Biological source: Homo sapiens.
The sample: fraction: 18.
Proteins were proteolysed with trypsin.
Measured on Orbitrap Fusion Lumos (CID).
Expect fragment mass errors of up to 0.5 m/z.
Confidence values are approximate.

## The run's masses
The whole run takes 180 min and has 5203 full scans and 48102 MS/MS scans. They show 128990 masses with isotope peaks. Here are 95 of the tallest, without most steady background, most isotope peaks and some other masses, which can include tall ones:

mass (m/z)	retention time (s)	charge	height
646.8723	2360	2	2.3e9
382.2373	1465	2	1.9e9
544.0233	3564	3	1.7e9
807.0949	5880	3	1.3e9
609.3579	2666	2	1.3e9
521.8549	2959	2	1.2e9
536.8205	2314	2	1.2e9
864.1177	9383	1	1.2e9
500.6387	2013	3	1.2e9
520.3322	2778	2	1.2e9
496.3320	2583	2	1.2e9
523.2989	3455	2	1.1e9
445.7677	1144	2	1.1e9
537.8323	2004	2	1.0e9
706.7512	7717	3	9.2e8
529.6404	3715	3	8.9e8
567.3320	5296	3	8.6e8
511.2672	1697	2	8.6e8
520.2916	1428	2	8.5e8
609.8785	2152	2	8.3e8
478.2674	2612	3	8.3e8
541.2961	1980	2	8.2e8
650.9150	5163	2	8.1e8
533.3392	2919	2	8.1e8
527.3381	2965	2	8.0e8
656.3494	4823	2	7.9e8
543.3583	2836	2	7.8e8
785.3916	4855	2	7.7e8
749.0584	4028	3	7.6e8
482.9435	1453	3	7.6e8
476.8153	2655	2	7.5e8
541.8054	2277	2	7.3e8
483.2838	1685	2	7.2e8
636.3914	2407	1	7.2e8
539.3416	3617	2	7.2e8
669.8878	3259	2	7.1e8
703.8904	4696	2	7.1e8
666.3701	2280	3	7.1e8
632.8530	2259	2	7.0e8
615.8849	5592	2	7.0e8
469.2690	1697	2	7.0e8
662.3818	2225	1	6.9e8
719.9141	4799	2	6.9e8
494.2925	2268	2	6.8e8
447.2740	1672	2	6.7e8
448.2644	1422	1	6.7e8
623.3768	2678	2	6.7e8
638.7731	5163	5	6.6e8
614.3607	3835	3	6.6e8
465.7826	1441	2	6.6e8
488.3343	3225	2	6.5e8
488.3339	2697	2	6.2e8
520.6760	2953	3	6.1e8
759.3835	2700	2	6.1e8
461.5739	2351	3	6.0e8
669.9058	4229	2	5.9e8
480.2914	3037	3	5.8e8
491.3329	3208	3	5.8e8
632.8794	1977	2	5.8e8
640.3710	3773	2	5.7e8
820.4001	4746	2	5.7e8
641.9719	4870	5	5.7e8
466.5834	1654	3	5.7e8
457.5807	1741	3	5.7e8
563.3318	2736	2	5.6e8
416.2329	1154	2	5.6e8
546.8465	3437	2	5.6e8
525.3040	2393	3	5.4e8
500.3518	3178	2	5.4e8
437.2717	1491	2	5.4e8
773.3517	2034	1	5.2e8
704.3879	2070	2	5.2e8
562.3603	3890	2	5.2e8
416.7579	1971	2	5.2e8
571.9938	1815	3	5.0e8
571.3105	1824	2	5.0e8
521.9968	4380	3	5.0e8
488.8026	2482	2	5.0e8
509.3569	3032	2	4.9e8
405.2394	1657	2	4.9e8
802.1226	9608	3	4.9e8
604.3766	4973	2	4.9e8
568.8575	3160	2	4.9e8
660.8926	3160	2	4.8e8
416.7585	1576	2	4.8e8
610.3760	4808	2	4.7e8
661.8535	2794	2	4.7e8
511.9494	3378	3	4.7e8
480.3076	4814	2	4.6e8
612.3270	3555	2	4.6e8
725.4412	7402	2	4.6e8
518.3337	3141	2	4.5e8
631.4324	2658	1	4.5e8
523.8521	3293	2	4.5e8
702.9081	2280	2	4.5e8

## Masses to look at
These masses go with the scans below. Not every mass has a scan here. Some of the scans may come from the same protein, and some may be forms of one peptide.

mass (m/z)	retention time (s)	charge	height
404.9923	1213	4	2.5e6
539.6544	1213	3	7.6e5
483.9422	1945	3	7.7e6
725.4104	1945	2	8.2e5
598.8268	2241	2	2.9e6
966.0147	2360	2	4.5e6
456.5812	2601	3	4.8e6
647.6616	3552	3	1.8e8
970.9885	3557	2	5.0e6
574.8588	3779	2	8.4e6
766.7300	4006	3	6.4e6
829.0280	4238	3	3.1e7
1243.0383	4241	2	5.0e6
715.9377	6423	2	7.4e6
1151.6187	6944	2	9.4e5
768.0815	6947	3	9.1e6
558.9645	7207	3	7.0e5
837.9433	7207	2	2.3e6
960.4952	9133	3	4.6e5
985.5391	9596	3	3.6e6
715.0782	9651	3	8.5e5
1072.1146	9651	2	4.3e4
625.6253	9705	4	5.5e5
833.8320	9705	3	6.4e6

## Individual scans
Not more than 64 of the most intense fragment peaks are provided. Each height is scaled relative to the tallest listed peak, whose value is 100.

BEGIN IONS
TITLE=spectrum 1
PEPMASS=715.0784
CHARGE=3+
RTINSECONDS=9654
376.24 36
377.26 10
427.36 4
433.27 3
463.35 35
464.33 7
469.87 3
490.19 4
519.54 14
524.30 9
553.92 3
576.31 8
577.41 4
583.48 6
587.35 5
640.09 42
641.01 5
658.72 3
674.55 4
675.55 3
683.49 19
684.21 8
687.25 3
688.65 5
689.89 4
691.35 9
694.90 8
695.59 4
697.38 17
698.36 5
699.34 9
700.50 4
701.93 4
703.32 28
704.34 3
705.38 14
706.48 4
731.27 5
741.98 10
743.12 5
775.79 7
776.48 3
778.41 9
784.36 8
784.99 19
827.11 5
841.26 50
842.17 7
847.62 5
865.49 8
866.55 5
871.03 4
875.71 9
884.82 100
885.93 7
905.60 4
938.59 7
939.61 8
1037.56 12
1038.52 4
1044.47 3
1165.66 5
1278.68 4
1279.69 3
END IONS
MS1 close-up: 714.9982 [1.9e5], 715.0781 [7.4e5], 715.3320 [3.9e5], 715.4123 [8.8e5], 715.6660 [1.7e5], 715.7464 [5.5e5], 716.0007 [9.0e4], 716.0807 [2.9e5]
Candidates, best first:
  (tmt)-FFPFGLVQLSSDLSK(tmt) (confidence 0.99)
Source protein: Sialate O-acetylesterase (SIAE, Q9HAT2)
Fragment assignments:
884.82  b(14)++
841.26  b(13)++
640.09  b(9)++
376.24  y(1)
463.35  y(2)
683.49  b(10)++
519.54  b(7)++
1037.56  b(7)
875.71  b(14)-H2O++ or y(14)-NH3++
524.30  b(2)
778.41  y(5)
691.35  y(4)
865.49  y(6)
576.31  y(3)
784.36  b(12)++
938.59  b(6)
464.33  y(2) isotope
583.48  b(8)++
866.55  y(6) isotope
1165.66  b(8)
1038.52  b(7) isotope
577.41  y(3) isotope
1278.68  b(9)
433.27  y(6)++
553.92  y(8)++
1279.69  b(9) isotope

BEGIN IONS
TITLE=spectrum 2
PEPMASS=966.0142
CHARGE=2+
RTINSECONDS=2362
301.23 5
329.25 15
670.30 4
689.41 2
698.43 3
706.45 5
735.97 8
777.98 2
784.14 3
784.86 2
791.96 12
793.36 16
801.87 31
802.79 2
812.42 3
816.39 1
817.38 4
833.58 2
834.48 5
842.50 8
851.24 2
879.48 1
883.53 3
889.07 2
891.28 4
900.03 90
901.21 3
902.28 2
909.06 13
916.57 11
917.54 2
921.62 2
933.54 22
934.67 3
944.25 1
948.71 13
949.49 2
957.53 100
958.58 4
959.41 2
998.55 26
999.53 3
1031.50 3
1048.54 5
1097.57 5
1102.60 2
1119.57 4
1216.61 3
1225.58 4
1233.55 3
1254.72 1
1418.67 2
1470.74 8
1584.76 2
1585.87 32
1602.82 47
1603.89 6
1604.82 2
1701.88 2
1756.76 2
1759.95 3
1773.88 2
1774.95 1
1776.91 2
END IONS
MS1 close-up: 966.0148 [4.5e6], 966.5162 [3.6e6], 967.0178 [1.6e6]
Candidates, best first:
  (tmt)-VPSGQNADVQK(tmt)TDN (confidence 0.99)
Source protein: N-alpha-acetyltransferase 50 (NAA50, Q9GZZ1)
Fragment assignments:
900.03  b(13)++
1602.82  y(13)
1585.87  y(13)-NH3
801.87  y(13)++
998.55  b(8)
933.54  y(6)
793.36  y(13)-H2O++ or y(13)-NH3++
329.25  b(1)
791.96  b(11)++
916.57  y(6)-NH3
842.50  b(12)++
1603.89  y(13) isotope
834.48  y(5)
1048.54  y(7)
1097.57  b(9)
706.45  y(4)
301.23  a(1)
817.38  y(5)-NH3
1119.57  y(8)
1225.58  b(10)
670.30  a(5)
1031.50  y(7)-NH3
812.42  b(6)
934.67  y(6) isotope
1233.55  y(9)
999.53  b(8) isotope
883.53  b(7)
1216.61  y(9)-NH3
698.43  b(5)
917.54  y(6)-NH3 isotope
689.41  y(4)-NH3
1584.76  y(13)-H2O
1102.60  y(8)-NH3

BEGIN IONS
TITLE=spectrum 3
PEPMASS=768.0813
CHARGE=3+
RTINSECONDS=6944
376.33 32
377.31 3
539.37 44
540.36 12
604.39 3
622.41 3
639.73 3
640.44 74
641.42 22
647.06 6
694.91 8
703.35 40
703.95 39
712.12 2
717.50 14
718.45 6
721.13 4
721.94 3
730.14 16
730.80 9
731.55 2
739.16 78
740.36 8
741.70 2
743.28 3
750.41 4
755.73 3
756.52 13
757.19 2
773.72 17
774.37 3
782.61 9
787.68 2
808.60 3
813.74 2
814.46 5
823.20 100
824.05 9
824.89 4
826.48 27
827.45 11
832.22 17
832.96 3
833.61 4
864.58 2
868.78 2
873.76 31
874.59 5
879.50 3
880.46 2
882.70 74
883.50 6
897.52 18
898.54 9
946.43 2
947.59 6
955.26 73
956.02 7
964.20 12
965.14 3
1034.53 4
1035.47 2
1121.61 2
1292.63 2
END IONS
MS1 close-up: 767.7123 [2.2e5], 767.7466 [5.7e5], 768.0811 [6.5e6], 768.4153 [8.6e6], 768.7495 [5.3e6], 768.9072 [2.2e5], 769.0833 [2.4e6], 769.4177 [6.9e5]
Candidates, best first:
  (tmt)-FNLIDDSSGNLASVTYK(tmt) (confidence 0.99)
Source protein: Sodium-dependent neutral amino acid transporter B(0)AT2 (SLC6A15, Q9H2J7)
Fragment assignments:
823.20  b(14)-H2O++
739.16  b(12)++
882.70  b(15)++
640.44  y(3)
539.37  y(2)
703.35  b(11)++
376.33  y(1)
873.76  b(15)-H2O++
826.48  y(5)
641.42  y(3) isotope
897.52  y(6)
832.22  b(14)++
730.14  b(12)-H2O++
717.50  b(4)
964.20  b(16)++
540.36  y(2) isotope
827.45  y(5) isotope
898.54  y(6) isotope
782.61  b(13)++
718.45  b(4) isotope
947.59  b(6)
814.46  b(5)-H2O
1034.53  b(7)
622.41  y(3)-H2O
879.50  y(6)-H2O
604.39  b(3)
1121.61  b(8)
1292.63  b(10)
1035.47  b(7) isotope

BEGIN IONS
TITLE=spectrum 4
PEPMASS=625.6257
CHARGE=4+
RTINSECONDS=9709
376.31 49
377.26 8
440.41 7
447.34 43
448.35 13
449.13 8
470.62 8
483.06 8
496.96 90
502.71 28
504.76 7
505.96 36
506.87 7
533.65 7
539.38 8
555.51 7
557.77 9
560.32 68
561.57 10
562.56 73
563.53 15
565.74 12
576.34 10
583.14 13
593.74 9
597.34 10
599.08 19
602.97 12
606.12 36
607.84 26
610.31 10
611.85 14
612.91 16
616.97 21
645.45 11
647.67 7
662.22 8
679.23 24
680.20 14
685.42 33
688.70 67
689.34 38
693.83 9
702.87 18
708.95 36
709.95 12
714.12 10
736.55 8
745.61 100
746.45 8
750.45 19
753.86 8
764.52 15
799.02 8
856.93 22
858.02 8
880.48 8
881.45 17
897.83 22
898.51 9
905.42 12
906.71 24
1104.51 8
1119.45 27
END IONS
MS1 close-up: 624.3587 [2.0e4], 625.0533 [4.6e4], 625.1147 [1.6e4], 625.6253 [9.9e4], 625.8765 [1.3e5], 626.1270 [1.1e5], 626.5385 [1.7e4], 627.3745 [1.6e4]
Candidates, best first:
  (tmt)-LLVALGTLISDDSNAVQLAK(tmt) (confidence 0.90)
Source protein: Phospholipase A-2-activating protein (PLAA, Q9Y263)
Fragment assignments:
745.61  y(12)++
562.56  b(9)++
560.32  y(3)
376.31  y(1)
447.34  y(2)
689.34  y(11)++
606.12  b(10)++
906.71  b(16)++
856.93  b(15)++
897.83  b(16)-H2O++ or b(7)
881.45  y(15)++
764.52  b(13)++
448.35  y(2) isotope
645.45  y(10)++
736.55  y(12)-H2O++
377.26  y(1) isotope
555.51  b(3)

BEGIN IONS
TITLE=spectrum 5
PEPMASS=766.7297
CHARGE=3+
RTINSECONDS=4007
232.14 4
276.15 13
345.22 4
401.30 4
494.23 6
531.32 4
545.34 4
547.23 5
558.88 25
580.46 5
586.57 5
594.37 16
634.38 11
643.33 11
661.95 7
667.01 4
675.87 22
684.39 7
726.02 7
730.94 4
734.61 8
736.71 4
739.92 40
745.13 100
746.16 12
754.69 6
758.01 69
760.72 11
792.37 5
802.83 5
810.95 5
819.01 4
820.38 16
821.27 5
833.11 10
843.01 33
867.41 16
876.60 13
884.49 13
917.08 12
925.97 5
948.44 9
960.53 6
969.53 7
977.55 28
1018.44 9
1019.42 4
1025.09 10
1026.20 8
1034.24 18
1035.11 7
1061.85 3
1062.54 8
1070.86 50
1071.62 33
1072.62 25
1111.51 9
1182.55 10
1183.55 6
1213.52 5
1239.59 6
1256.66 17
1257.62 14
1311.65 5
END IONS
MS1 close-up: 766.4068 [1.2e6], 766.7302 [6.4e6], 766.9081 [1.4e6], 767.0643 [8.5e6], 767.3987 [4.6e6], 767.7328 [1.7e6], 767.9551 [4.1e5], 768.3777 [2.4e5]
Candidates, best first:
  (tmt)-DGEK(tmt)VEAYQWSVSEGR (confidence 0.99)
Source protein: Phospholipase A-2-activating protein (PLAA, Q9Y263)
Fragment assignments:
739.92  b(9)++
977.55  y(15)++
558.88  b(6)++
675.87  b(8)++
1034.24  b(14)++
820.38  y(7)
867.41  b(11)-H2O++
594.37  b(7)++
876.60  b(11)++
884.49  y(13)++
917.08  b(12)-H2O++
634.38  y(6)
760.72  parent-H2O+++
1182.55  y(10)
833.11  b(10)++
1025.09  b(14)-H2O++
1111.51  y(9)
948.44  y(8)
1062.54  b(15)++
960.53  b(13)-H2O++
1183.55  y(10) isotope
925.97  b(12)++
1311.65  y(11)
821.27  y(7) isotope
531.32  b(3)
345.22  b(1)
730.94  b(9)-H2O++
232.14  y(2)
667.01  b(8)-H2O++

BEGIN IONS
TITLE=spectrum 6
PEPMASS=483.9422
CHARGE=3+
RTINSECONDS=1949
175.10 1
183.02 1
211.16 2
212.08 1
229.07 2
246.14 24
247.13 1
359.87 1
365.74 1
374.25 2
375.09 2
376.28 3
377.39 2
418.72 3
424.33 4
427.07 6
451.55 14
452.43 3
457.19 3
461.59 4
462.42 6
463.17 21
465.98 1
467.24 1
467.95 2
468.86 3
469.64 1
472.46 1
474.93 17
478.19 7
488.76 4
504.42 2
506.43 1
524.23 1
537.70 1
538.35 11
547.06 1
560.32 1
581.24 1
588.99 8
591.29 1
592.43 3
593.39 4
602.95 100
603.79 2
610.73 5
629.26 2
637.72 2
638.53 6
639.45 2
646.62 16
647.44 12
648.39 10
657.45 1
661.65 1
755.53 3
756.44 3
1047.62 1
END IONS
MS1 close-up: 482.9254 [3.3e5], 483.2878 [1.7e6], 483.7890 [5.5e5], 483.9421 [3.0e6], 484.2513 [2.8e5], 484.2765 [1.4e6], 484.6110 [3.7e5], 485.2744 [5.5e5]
Candidates, best first:
  (tmt)-K(tmt)MEEVEAR (confidence 0.98)
Source protein: Inner centromere protein (INCENP, Q9NQS7)
Fragment assignments:
602.95  b(6)++
246.14  y(2)
538.35  b(5)++
478.19  parent-H2O+++
638.53  b(7)++
488.76  b(4)++
457.19  y(4)-NH3

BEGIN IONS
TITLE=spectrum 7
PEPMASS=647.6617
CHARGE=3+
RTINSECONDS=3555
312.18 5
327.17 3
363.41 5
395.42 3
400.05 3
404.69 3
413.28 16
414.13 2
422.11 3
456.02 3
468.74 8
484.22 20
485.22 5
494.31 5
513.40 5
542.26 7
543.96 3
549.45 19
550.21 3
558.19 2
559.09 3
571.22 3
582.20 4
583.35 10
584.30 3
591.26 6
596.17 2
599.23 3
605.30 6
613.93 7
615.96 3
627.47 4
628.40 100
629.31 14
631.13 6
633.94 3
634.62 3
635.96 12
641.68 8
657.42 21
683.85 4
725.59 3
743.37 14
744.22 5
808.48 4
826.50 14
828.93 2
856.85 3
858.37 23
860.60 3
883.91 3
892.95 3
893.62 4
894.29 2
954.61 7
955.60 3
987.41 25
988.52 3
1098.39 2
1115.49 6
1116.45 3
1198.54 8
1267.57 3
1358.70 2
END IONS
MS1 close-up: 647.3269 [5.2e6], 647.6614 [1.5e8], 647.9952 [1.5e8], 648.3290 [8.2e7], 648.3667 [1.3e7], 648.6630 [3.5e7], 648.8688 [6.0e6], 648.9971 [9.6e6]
Candidates, best first:
  (tmt)-LGLDPTQEDC(cam)VATHR (confidence 0.99)
Source protein: Hexokinase-2 (HK2, P52789)
Fragment assignments:
628.40  b(4)
987.41  y(8)
858.37  y(7)
657.42  y(11)++
484.22  y(4)
549.45  y(9)-H2O++
413.28  y(3)
629.31  b(4) isotope
743.37  y(6)
826.50  b(6)
583.35  y(5)
641.68  parent-H2O+++
1198.54  b(9) or y(10)-H2O
954.61  b(7)
542.26  b(8)++
1115.49  y(9)
744.22  y(6) isotope
513.40  b(3)
312.18  y(2)
494.31  y(8)++
808.48  b(6)-H2O
883.91  b(14)++
725.59  b(5)
1116.45  y(9) isotope
584.30  y(5) isotope
955.60  b(7) isotope
988.52  y(8) isotope
558.19  y(9)++
1358.70  b(10)
414.13  y(3) isotope

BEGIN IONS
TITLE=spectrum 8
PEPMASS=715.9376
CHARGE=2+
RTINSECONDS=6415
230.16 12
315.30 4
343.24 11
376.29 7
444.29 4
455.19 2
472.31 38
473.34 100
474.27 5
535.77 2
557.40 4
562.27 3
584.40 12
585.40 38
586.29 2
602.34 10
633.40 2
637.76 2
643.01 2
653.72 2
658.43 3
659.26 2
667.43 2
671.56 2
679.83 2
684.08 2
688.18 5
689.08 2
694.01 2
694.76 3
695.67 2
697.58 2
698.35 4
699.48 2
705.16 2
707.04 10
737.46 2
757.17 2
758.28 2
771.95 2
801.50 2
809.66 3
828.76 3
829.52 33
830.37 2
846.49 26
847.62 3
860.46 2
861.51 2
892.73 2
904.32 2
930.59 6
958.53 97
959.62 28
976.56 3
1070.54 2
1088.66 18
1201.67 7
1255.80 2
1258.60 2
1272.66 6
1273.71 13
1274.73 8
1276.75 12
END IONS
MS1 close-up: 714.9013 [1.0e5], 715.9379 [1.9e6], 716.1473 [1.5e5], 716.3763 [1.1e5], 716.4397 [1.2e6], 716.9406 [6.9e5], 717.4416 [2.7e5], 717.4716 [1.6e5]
Candidates, best first:
  (tmt)-LEIMLEPK(tmt) (confidence 0.99)
Source protein: Sodium-dependent neutral amino acid transporter B(0)AT2 (SLC6A15, Q9H2J7)
Fragment assignments:
473.34  y(2)
958.53  b(6)
585.40  b(3)
472.31  b(2)
829.52  b(5)
959.62  y(6)
846.49  y(5)
1088.66  y(7)
584.40  y(3)-H2O
343.24  b(1)
707.04  parent-H2O++
602.34  y(3)
376.29  y(1)
930.59  a(6)
474.27  y(2) isotope
557.40  a(3)
315.30  a(1)
444.29  a(2)
847.62  y(5) isotope
830.37  b(5) isotope
586.29  b(3) isotope
801.50  a(5)

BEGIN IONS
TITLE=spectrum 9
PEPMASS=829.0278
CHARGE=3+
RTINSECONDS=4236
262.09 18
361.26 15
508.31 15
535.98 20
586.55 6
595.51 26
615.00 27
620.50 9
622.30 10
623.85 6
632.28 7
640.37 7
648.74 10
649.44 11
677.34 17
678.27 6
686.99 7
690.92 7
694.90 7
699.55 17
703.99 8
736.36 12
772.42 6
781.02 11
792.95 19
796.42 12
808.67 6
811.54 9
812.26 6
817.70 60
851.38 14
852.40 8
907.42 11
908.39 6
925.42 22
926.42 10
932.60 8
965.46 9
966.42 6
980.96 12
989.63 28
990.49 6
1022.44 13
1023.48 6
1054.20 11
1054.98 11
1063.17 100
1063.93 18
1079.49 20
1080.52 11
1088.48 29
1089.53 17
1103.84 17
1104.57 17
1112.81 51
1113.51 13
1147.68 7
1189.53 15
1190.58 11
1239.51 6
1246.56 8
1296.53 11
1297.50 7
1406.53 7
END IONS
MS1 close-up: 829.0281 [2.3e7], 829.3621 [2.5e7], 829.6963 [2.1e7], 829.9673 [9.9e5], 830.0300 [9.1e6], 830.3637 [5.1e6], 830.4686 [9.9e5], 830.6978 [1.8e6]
Candidates, best first:
  (tmt)-TC(cam)DAFTYTGC(cam)GGNDNNFVSR (confidence 0.99)
Source protein: Tissue factor pathway inhibitor 2 (TFPI2, P48307)
Fragment assignments:
1063.17  b(17)++
817.70  b(13)++
1112.81  b(18)++
1088.48  b(7)
989.63  b(16)++
925.42  b(6)
1079.49  y(10)
262.09  y(2)
1089.53  b(7) isotope
699.55  y(13)++
677.34  b(4)
1189.53  b(8)
361.26  y(3)
508.31  y(4)
851.38  y(7)
1022.44  y(9)
736.36  y(6)
796.42  a(5)
1080.52  y(10) isotope
1190.58  b(8) isotope
1296.53  y(12)
907.42  b(6)-H2O
781.02  y(14)++
648.74  y(12)++
926.42  b(6) isotope
622.30  y(5)
620.50  y(11)++
965.46  y(8)
703.99  b(10)++
932.60  b(15)++
1246.56  b(9)
852.40  y(7) isotope
1297.50  y(12) isotope
1406.53  b(10)
694.90  b(10)-H2O++
1023.48  y(9) isotope
678.27  b(4) isotope
623.85  b(9)++
908.39  b(6)-H2O isotope
1239.51  y(11)
966.42  y(8) isotope

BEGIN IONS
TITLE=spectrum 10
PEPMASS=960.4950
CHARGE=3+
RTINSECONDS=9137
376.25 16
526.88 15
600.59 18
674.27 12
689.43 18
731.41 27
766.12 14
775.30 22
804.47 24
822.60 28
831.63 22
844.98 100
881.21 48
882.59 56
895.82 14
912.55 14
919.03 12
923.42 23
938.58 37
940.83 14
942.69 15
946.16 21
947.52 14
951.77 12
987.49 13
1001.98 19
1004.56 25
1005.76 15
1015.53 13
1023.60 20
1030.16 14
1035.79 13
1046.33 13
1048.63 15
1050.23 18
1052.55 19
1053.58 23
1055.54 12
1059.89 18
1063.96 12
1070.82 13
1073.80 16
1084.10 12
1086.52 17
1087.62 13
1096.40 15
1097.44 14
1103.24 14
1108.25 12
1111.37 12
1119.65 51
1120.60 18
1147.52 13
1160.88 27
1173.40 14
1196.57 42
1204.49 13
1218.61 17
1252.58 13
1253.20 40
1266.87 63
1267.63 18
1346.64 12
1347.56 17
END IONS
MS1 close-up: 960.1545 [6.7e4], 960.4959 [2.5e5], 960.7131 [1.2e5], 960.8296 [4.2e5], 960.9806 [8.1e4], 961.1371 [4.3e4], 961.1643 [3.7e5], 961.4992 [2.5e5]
Candidates, best first:
  (tmt)-EQHDALEFFN(deam)SLVDSLDEALK(tmt) (confidence 0.85)
  (tmt)-EQ(deam)HDALEFFNSLVDSLDEALK(tmt) (confidence 0.05)
These differ only in where the modification sits.
Source protein: Ubiquitin carboxyl-terminal hydrolase 9X (USP9X, Q93008) (or a close relative)
Fragment assignments for the first candidate:
1119.65  y(8)
881.21  b(13)++
938.58  b(14)++
1160.88  b(18)++
731.41  b(10)++
1004.56  y(7)
804.47  y(5)
923.42  b(6)
831.63  b(12)++
1052.55  b(7)
1120.60  y(8) isotope
689.43  y(4)
600.59  b(8)++
1218.61  y(9)
376.25  y(1)
1005.76  y(7) isotope
526.88  b(7)++
1035.79  y(16)++
1346.64  b(9)

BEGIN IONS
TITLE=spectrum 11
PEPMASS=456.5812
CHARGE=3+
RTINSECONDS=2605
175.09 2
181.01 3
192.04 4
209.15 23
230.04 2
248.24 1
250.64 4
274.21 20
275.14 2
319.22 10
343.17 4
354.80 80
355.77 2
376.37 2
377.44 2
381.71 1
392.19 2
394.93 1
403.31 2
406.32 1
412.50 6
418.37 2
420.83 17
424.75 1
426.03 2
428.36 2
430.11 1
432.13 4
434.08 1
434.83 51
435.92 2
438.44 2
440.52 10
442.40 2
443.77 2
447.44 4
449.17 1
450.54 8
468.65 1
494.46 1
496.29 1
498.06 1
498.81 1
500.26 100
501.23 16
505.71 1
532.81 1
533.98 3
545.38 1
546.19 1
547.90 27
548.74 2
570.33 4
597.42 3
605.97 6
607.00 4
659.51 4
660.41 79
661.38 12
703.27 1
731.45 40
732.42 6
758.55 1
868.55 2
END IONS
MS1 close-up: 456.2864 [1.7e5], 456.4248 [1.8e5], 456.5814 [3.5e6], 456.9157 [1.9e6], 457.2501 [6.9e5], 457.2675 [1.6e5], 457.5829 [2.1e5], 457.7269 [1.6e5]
Candidates, best first:
  (tmt)-AMLDAHPEVR (confidence 0.99)
Source protein: Protein-tyrosine sulfotransferase 2 (TPST2, O60704)
Fragment assignments:
500.26  y(4)
354.80  y(6)++
660.41  b(4)
434.83  b(6)++
731.45  b(5)
547.90  b(8)++
274.21  y(2)
501.23  y(4) isotope
661.38  b(4) isotope
319.22  y(5)++
732.42  b(5) isotope
412.50  y(7)++
432.13  b(2)
250.64  y(4)++
597.42  b(9)++
868.55  b(6)

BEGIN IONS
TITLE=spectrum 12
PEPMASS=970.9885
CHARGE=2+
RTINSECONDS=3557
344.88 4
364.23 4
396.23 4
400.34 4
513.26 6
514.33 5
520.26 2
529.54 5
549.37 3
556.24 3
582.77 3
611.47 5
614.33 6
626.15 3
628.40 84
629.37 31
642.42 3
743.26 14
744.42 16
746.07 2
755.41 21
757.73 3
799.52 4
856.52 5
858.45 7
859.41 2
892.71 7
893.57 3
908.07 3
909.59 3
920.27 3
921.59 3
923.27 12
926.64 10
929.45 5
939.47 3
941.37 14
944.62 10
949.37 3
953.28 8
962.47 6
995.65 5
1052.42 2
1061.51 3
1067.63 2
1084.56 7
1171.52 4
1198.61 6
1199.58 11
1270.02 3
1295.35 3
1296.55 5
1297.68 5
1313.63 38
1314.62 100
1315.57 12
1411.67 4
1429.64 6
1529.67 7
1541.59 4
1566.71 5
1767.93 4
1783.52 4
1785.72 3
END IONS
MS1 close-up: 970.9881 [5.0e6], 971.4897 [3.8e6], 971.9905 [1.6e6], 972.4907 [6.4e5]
The same neutral mass as scan 7, in a different charge state and at about the same time. Shared peaks include scan 7's b(3), b(4), y(6) and y(7).
Candidates, best first:
  (tmt)-LGLDPTQEDC(cam)VATHR (confidence 0.90)
Source protein: Hexokinase-2 (HK2, P52789)
Fragment assignments:
628.40  b(4)
1313.63  y(11)
629.37  b(4) isotope
743.26  y(6)
1199.58  y(10)-NH3
926.64  a(7)
858.45  y(7)
513.26  b(3)
1296.55  y(11)-NH3
1297.68  y(11)-NH3 isotope
396.23  y(3)-NH3
400.34  b(2)
1411.67  y(12)-NH3
859.41  y(7) isotope

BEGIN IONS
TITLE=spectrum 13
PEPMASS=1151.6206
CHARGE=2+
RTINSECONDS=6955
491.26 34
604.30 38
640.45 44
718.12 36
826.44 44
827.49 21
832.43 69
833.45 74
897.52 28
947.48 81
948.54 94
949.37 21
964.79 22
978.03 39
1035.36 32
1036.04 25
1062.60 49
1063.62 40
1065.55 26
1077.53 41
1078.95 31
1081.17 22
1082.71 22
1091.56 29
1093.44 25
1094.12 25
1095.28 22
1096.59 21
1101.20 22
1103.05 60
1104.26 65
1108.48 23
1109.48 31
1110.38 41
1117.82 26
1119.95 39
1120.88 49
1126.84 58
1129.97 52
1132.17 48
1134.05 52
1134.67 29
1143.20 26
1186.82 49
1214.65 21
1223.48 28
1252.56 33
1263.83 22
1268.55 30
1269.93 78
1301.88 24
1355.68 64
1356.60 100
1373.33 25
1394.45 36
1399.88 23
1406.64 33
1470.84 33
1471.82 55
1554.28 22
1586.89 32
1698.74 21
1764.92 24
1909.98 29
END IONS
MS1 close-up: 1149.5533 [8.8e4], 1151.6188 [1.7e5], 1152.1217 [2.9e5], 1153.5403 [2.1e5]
Same neutral mass as scan 3, at another charge and at about the same time. The peaks in common include that scan's b(3), b(6), y(3), y(5) and y(6).
Candidates, best first:
  (tmt)-FNLIDDSSGNLASVTYK(tmt) (confidence 0.99)
Source protein: Sodium-dependent neutral amino acid transporter B(0)AT2 (SLC6A15, Q9H2J7)
Fragment assignments:
947.48  b(6)
832.43  b(5)
1355.68  y(11)
826.44  y(5)
640.45  y(3)
604.30  b(3)
491.26  b(2)
1470.84  y(12)
1268.55  y(10)
1909.98  b(16)-NH3
897.52  y(6)
827.49  y(5) isotope
1698.74  y(14)

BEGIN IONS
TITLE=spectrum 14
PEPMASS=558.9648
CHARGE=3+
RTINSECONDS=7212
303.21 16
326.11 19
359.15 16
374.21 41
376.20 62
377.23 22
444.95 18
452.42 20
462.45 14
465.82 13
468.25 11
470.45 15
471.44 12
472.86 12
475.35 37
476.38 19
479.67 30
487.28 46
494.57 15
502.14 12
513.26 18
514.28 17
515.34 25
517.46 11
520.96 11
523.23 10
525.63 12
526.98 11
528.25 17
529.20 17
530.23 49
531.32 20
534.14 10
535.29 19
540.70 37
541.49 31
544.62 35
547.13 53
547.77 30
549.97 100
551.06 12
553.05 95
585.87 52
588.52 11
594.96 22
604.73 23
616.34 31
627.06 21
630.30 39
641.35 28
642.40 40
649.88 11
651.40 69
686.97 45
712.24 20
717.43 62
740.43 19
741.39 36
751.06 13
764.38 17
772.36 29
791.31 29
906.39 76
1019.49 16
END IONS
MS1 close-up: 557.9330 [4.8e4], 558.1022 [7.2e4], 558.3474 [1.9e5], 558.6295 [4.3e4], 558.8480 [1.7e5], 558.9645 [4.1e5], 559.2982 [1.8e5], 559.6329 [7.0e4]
Candidates, best first:
  (tmt)-WLDQWTELAQR (confidence 0.99)
Source protein: Neurofibromin (NF1, P21359)
Fragment assignments:
553.05  parent-H2O+++
651.40  b(8)++
717.43  y(6)
585.87  b(7)-H2O++
530.23  b(6)++
487.28  y(4)
686.97  b(9)++
374.21  y(3)
642.40  b(8)-H2O++
630.30  y(10)++
616.34  y(5) or a(3)
479.67  b(5)++
772.36  b(4)
594.96  b(7)++
452.42  y(7)++
359.15  y(6)++
303.21  y(2)
751.06  b(10)++

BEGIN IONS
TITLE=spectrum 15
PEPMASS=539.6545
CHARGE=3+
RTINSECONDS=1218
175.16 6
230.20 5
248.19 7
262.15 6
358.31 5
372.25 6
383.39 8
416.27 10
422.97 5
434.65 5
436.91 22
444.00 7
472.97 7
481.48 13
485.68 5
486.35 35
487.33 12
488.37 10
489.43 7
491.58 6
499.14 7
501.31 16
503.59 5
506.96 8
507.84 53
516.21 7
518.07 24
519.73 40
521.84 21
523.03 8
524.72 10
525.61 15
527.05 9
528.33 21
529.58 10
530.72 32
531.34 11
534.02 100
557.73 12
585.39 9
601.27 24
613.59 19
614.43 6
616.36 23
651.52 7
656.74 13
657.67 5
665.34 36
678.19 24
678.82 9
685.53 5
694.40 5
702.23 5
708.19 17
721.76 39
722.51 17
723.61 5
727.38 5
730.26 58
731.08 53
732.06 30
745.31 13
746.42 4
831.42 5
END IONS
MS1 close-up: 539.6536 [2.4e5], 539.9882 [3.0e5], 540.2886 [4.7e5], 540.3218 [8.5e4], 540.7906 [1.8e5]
Candidates, best first:
  (tmt)-RK(tmt)EEAEQLR (confidence 0.98)
Source protein: Inner centromere protein (INCENP, Q9NQS7)
Fragment assignments:
534.02  parent-H2O+++
721.76  b(8)++
665.34  b(7)++
601.27  b(6)++
616.36  y(5) or y(8)++
436.91  b(3)++
501.31  b(4)++
745.31  y(6)
416.27  y(3)
372.25  b(2)++
175.16  y(1)
727.38  y(6)-H2O
746.42  y(6) isotope

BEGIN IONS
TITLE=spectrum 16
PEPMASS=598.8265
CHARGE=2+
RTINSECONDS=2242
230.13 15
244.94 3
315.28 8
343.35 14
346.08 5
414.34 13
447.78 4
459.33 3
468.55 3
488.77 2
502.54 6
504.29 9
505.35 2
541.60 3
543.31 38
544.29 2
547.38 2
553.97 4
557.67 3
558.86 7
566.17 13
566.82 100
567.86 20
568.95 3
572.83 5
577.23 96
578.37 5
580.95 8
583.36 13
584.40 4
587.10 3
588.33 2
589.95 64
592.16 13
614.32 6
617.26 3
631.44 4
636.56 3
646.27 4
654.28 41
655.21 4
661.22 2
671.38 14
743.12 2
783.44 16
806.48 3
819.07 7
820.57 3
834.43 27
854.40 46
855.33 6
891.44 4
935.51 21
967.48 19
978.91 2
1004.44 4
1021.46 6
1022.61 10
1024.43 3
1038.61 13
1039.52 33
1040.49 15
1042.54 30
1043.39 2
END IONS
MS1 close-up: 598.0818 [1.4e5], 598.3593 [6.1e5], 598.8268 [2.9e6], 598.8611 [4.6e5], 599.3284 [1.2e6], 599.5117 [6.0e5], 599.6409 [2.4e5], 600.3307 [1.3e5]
Candidates, best first:
  (tmt)-LAEAGYTSR (confidence 0.99)
Source protein: ATP-dependent RNA helicase DHX8 (DHX8, Q14562)
Fragment assignments:
589.95  parent-H2O++
854.40  y(8)
654.28  y(6)
543.31  b(3)
834.43  b(6)
935.51  b(7)
783.44  y(7)
671.38  b(5)
343.35  b(1)
566.17  y(5)-NH3
414.34  b(2)
583.36  y(5)
1022.61  b(8)
315.28  a(1)
614.32  b(4)
855.33  y(8) isotope
1004.44  b(8)-H2O
655.21  y(6) isotope
584.40  y(5) isotope
806.48  a(6)
544.29  b(3) isotope

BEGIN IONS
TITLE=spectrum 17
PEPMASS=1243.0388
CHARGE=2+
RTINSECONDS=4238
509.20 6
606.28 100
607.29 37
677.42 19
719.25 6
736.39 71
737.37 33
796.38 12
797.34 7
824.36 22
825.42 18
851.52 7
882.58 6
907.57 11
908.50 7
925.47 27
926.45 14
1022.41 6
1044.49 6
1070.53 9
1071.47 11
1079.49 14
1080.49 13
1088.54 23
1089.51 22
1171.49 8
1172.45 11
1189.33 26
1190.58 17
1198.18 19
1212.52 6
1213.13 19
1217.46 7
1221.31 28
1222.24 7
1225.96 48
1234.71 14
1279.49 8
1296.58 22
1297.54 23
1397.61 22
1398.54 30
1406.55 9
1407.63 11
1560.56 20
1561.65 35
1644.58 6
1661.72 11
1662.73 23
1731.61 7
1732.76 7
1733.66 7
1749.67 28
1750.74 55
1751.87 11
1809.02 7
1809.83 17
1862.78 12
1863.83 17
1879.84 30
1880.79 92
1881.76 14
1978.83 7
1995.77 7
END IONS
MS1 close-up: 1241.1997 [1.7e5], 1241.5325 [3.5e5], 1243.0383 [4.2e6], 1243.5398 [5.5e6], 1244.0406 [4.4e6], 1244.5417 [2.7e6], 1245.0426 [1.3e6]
The same neutral mass as scan 9, in a different charge state and at about the same time. Recurring here: scan 9's b(6), b(7), b(10), y(6), y(7), y(9), y(10) and y(12).
Candidates, best first:
  (tmt)-TC(cam)DAFTYTGC(cam)GGNDNNFVSR (confidence 0.99)
Source protein: Tissue factor pathway inhibitor 2 (TFPI2, P48307)
Fragment assignments:
606.28  b(3)
736.39  y(6)
607.29  b(3) isotope
737.37  y(6) isotope
1879.84  y(17)
1749.67  b(14)
925.47  b(6)
1088.54  b(7)
1397.61  y(13)
824.36  b(5)
1296.58  y(12)
1560.56  y(14)
677.42  b(4)
1863.83  b(15)
926.45  b(6) isotope
1079.49  y(10)
1862.78  y(17)-NH3
796.38  a(5)
1661.72  y(15)
1071.47  b(7)-NH3
907.57  b(6)-H2O
1406.55  b(10)
1070.53  b(7)-H2O
1171.49  b(8)-H2O
1279.49  y(12)-NH3
908.50  b(6)-H2O isotope
1731.61  b(14)-H2O
851.52  y(7)
719.25  y(6)-NH3
1644.58  y(15)-NH3
1022.41  y(9)

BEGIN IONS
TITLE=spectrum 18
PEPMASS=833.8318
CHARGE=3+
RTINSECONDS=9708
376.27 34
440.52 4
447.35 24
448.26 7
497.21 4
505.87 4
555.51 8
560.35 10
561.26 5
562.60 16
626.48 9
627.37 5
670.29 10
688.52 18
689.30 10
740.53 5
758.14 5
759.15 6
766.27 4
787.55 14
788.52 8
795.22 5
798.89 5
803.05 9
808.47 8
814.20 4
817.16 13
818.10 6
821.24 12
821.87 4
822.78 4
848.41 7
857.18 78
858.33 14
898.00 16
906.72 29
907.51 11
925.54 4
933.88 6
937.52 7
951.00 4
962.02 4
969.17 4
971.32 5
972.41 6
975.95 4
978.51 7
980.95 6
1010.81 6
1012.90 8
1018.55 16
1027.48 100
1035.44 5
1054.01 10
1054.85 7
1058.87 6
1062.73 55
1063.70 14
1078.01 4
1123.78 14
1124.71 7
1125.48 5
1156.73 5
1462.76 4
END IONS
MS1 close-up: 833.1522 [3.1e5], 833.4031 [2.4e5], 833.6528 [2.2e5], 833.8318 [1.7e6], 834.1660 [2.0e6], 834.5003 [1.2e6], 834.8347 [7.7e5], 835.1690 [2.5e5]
The same neutral mass as scan 4, at another charge and at about the same time. Recurring here: scan 4's b(3), b(9)++, b(15)++, b(16)++, y(1), y(2) and y(3).
Candidates, best first:
  (tmt)-LLVALGTLISDDSNAVQLAK(tmt) (confidence 0.99)
Source protein: Phospholipase A-2-activating protein (PLAA, Q9Y263)
Fragment assignments:
1027.48  b(18)++
857.18  b(15)++
1062.73  b(19)++
376.27  y(1)
906.72  b(16)++
447.35  y(2)
688.52  y(4)
898.00  b(16)-H2O++ or b(16)-NH3++
562.60  b(9)++
787.55  y(5)
1123.78  b(9)
560.35  y(3)
626.48  b(4)
555.51  b(3)
788.52  y(5) isotope
937.52  y(16)++
448.26  y(2) isotope
1124.71  b(9) isotope
1010.81  b(8)
1156.73  y(9)-H2O

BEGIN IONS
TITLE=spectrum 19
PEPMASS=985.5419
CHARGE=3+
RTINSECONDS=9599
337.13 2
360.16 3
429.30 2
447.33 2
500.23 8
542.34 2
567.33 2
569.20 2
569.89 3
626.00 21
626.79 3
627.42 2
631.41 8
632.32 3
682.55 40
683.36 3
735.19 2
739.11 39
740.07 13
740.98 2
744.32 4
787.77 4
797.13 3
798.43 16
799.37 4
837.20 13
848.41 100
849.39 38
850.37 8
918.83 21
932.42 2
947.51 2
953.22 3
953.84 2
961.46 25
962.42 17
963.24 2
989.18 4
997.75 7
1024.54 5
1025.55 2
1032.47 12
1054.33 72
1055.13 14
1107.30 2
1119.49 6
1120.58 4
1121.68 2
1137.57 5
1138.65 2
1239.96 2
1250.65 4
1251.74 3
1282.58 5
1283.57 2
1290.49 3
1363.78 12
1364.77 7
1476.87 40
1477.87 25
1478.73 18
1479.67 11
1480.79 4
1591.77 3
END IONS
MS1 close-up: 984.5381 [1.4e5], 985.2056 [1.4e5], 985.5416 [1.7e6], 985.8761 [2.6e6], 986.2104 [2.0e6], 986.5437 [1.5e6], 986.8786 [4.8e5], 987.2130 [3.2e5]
Candidates, best first:
  (tmt)-SLGPDVPELIILPVYSALPSEMQTR (confidence 0.90)
Source protein: ATP-dependent RNA helicase DHX8 (DHX8, Q14562)
Fragment assignments:
848.41  y(7)
1054.33  b(18)++
682.55  b(11)++ or y(12)-H2O++
1476.87  b(12)
739.11  b(12)++
849.39  y(7) isotope
961.46  y(8)
1477.87  b(12) isotope
918.83  b(15)++
626.00  b(10)++
962.42  y(8) isotope
798.43  b(6)
837.20  b(14)++
1363.78  b(11)
1032.47  y(9)
1364.77  b(11) isotope
997.75  b(17)++
1119.49  y(10)
1282.58  y(11)
1024.54  b(8)
1137.57  b(9)
1250.65  b(10)
799.37  b(6) isotope
1120.58  y(10) isotope
1591.77  y(14)
1251.74  b(10) isotope
953.22  b(16)-H2O++
1025.55  b(8) isotope
1283.57  y(11) isotope
1138.65  b(9) isotope

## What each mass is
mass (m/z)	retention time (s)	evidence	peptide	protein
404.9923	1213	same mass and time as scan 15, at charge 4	(tmt)-RK(tmt)EEAEQLR	INCENP
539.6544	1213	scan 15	(tmt)-RK(tmt)EEAEQLR	INCENP
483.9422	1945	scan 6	(tmt)-K(tmt)MEEVEAR	INCENP
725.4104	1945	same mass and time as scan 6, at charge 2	(tmt)-K(tmt)MEEVEAR	INCENP
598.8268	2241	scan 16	(tmt)-LAEAGYTSR	DHX8
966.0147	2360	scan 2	(tmt)-VPSGQNADVQK(tmt)TDN	NAA50
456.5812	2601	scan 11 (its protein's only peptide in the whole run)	(tmt)-AMLDAHPEVR	TPST2 (rests on one peptide)
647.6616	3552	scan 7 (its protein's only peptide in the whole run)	(tmt)-LGLDPTQEDC(cam)VATHR	HK2 (rests on one peptide)
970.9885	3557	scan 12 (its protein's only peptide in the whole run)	(tmt)-LGLDPTQEDC(cam)VATHR	HK2 (rests on one peptide)
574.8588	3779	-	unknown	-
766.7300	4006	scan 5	(tmt)-DGEK(tmt)VEAYQWSVSEGR	PLAA
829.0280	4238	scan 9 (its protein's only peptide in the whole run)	(tmt)-TC(cam)DAFTYTGC(cam)GGNDNNFVSR	TFPI2 (rests on one peptide)
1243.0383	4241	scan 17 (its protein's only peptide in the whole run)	(tmt)-TC(cam)DAFTYTGC(cam)GGNDNNFVSR	TFPI2 (rests on one peptide)
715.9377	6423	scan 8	(tmt)-LEIMLEPK(tmt)	SLC6A15
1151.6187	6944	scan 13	(tmt)-FNLIDDSSGNLASVTYK(tmt)	SLC6A15
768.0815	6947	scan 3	(tmt)-FNLIDDSSGNLASVTYK(tmt)	SLC6A15
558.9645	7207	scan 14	(tmt)-WLDQWTELAQR	NF1
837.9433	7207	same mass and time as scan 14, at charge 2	(tmt)-WLDQWTELAQR	NF1
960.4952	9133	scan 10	(tmt)-EQHDALEFFN(deam)SLVDSLDEALK(tmt) (site uncertain)	USP9X (or a close relative)
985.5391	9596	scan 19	(tmt)-SLGPDVPELIILPVYSALPSEMQTR	DHX8
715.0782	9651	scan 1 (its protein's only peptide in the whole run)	(tmt)-FFPFGLVQLSSDLSK(tmt)	SIAE (rests on one peptide)
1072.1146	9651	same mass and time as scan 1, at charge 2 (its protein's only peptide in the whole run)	(tmt)-FFPFGLVQLSSDLSK(tmt)	SIAE (rests on one peptide)
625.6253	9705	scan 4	(tmt)-LLVALGTLISDDSNAVQLAK(tmt)	PLAA
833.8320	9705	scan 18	(tmt)-LLVALGTLISDDSNAVQLAK(tmt)	PLAA

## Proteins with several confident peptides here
- Scans 3, 8 and 13: 2 peptides of Sodium-dependent neutral amino acid transporter B(0)AT2 (SLC6A15, Q9H2J7). These scans cover residues 290-297 and 642-658 of its 730 residues.
- Scans 4, 5 and 18: 2 peptides of Phospholipase A-2-activating protein (PLAA, Q9Y263). These scans cover residues 358-373 and 745-764 of its 795 residues.
- Scans 6 and 15: 2 peptides of Inner centromere protein (INCENP, Q9NQS7). These scans cover residues 547-555 and 631-638 of its 918 residues.
- Scans 16 and 19: 2 peptides of ATP-dependent RNA helicase DHX8 (DHX8, Q14562). These scans cover residues 602-610 and 799-823 of its 1220 residues.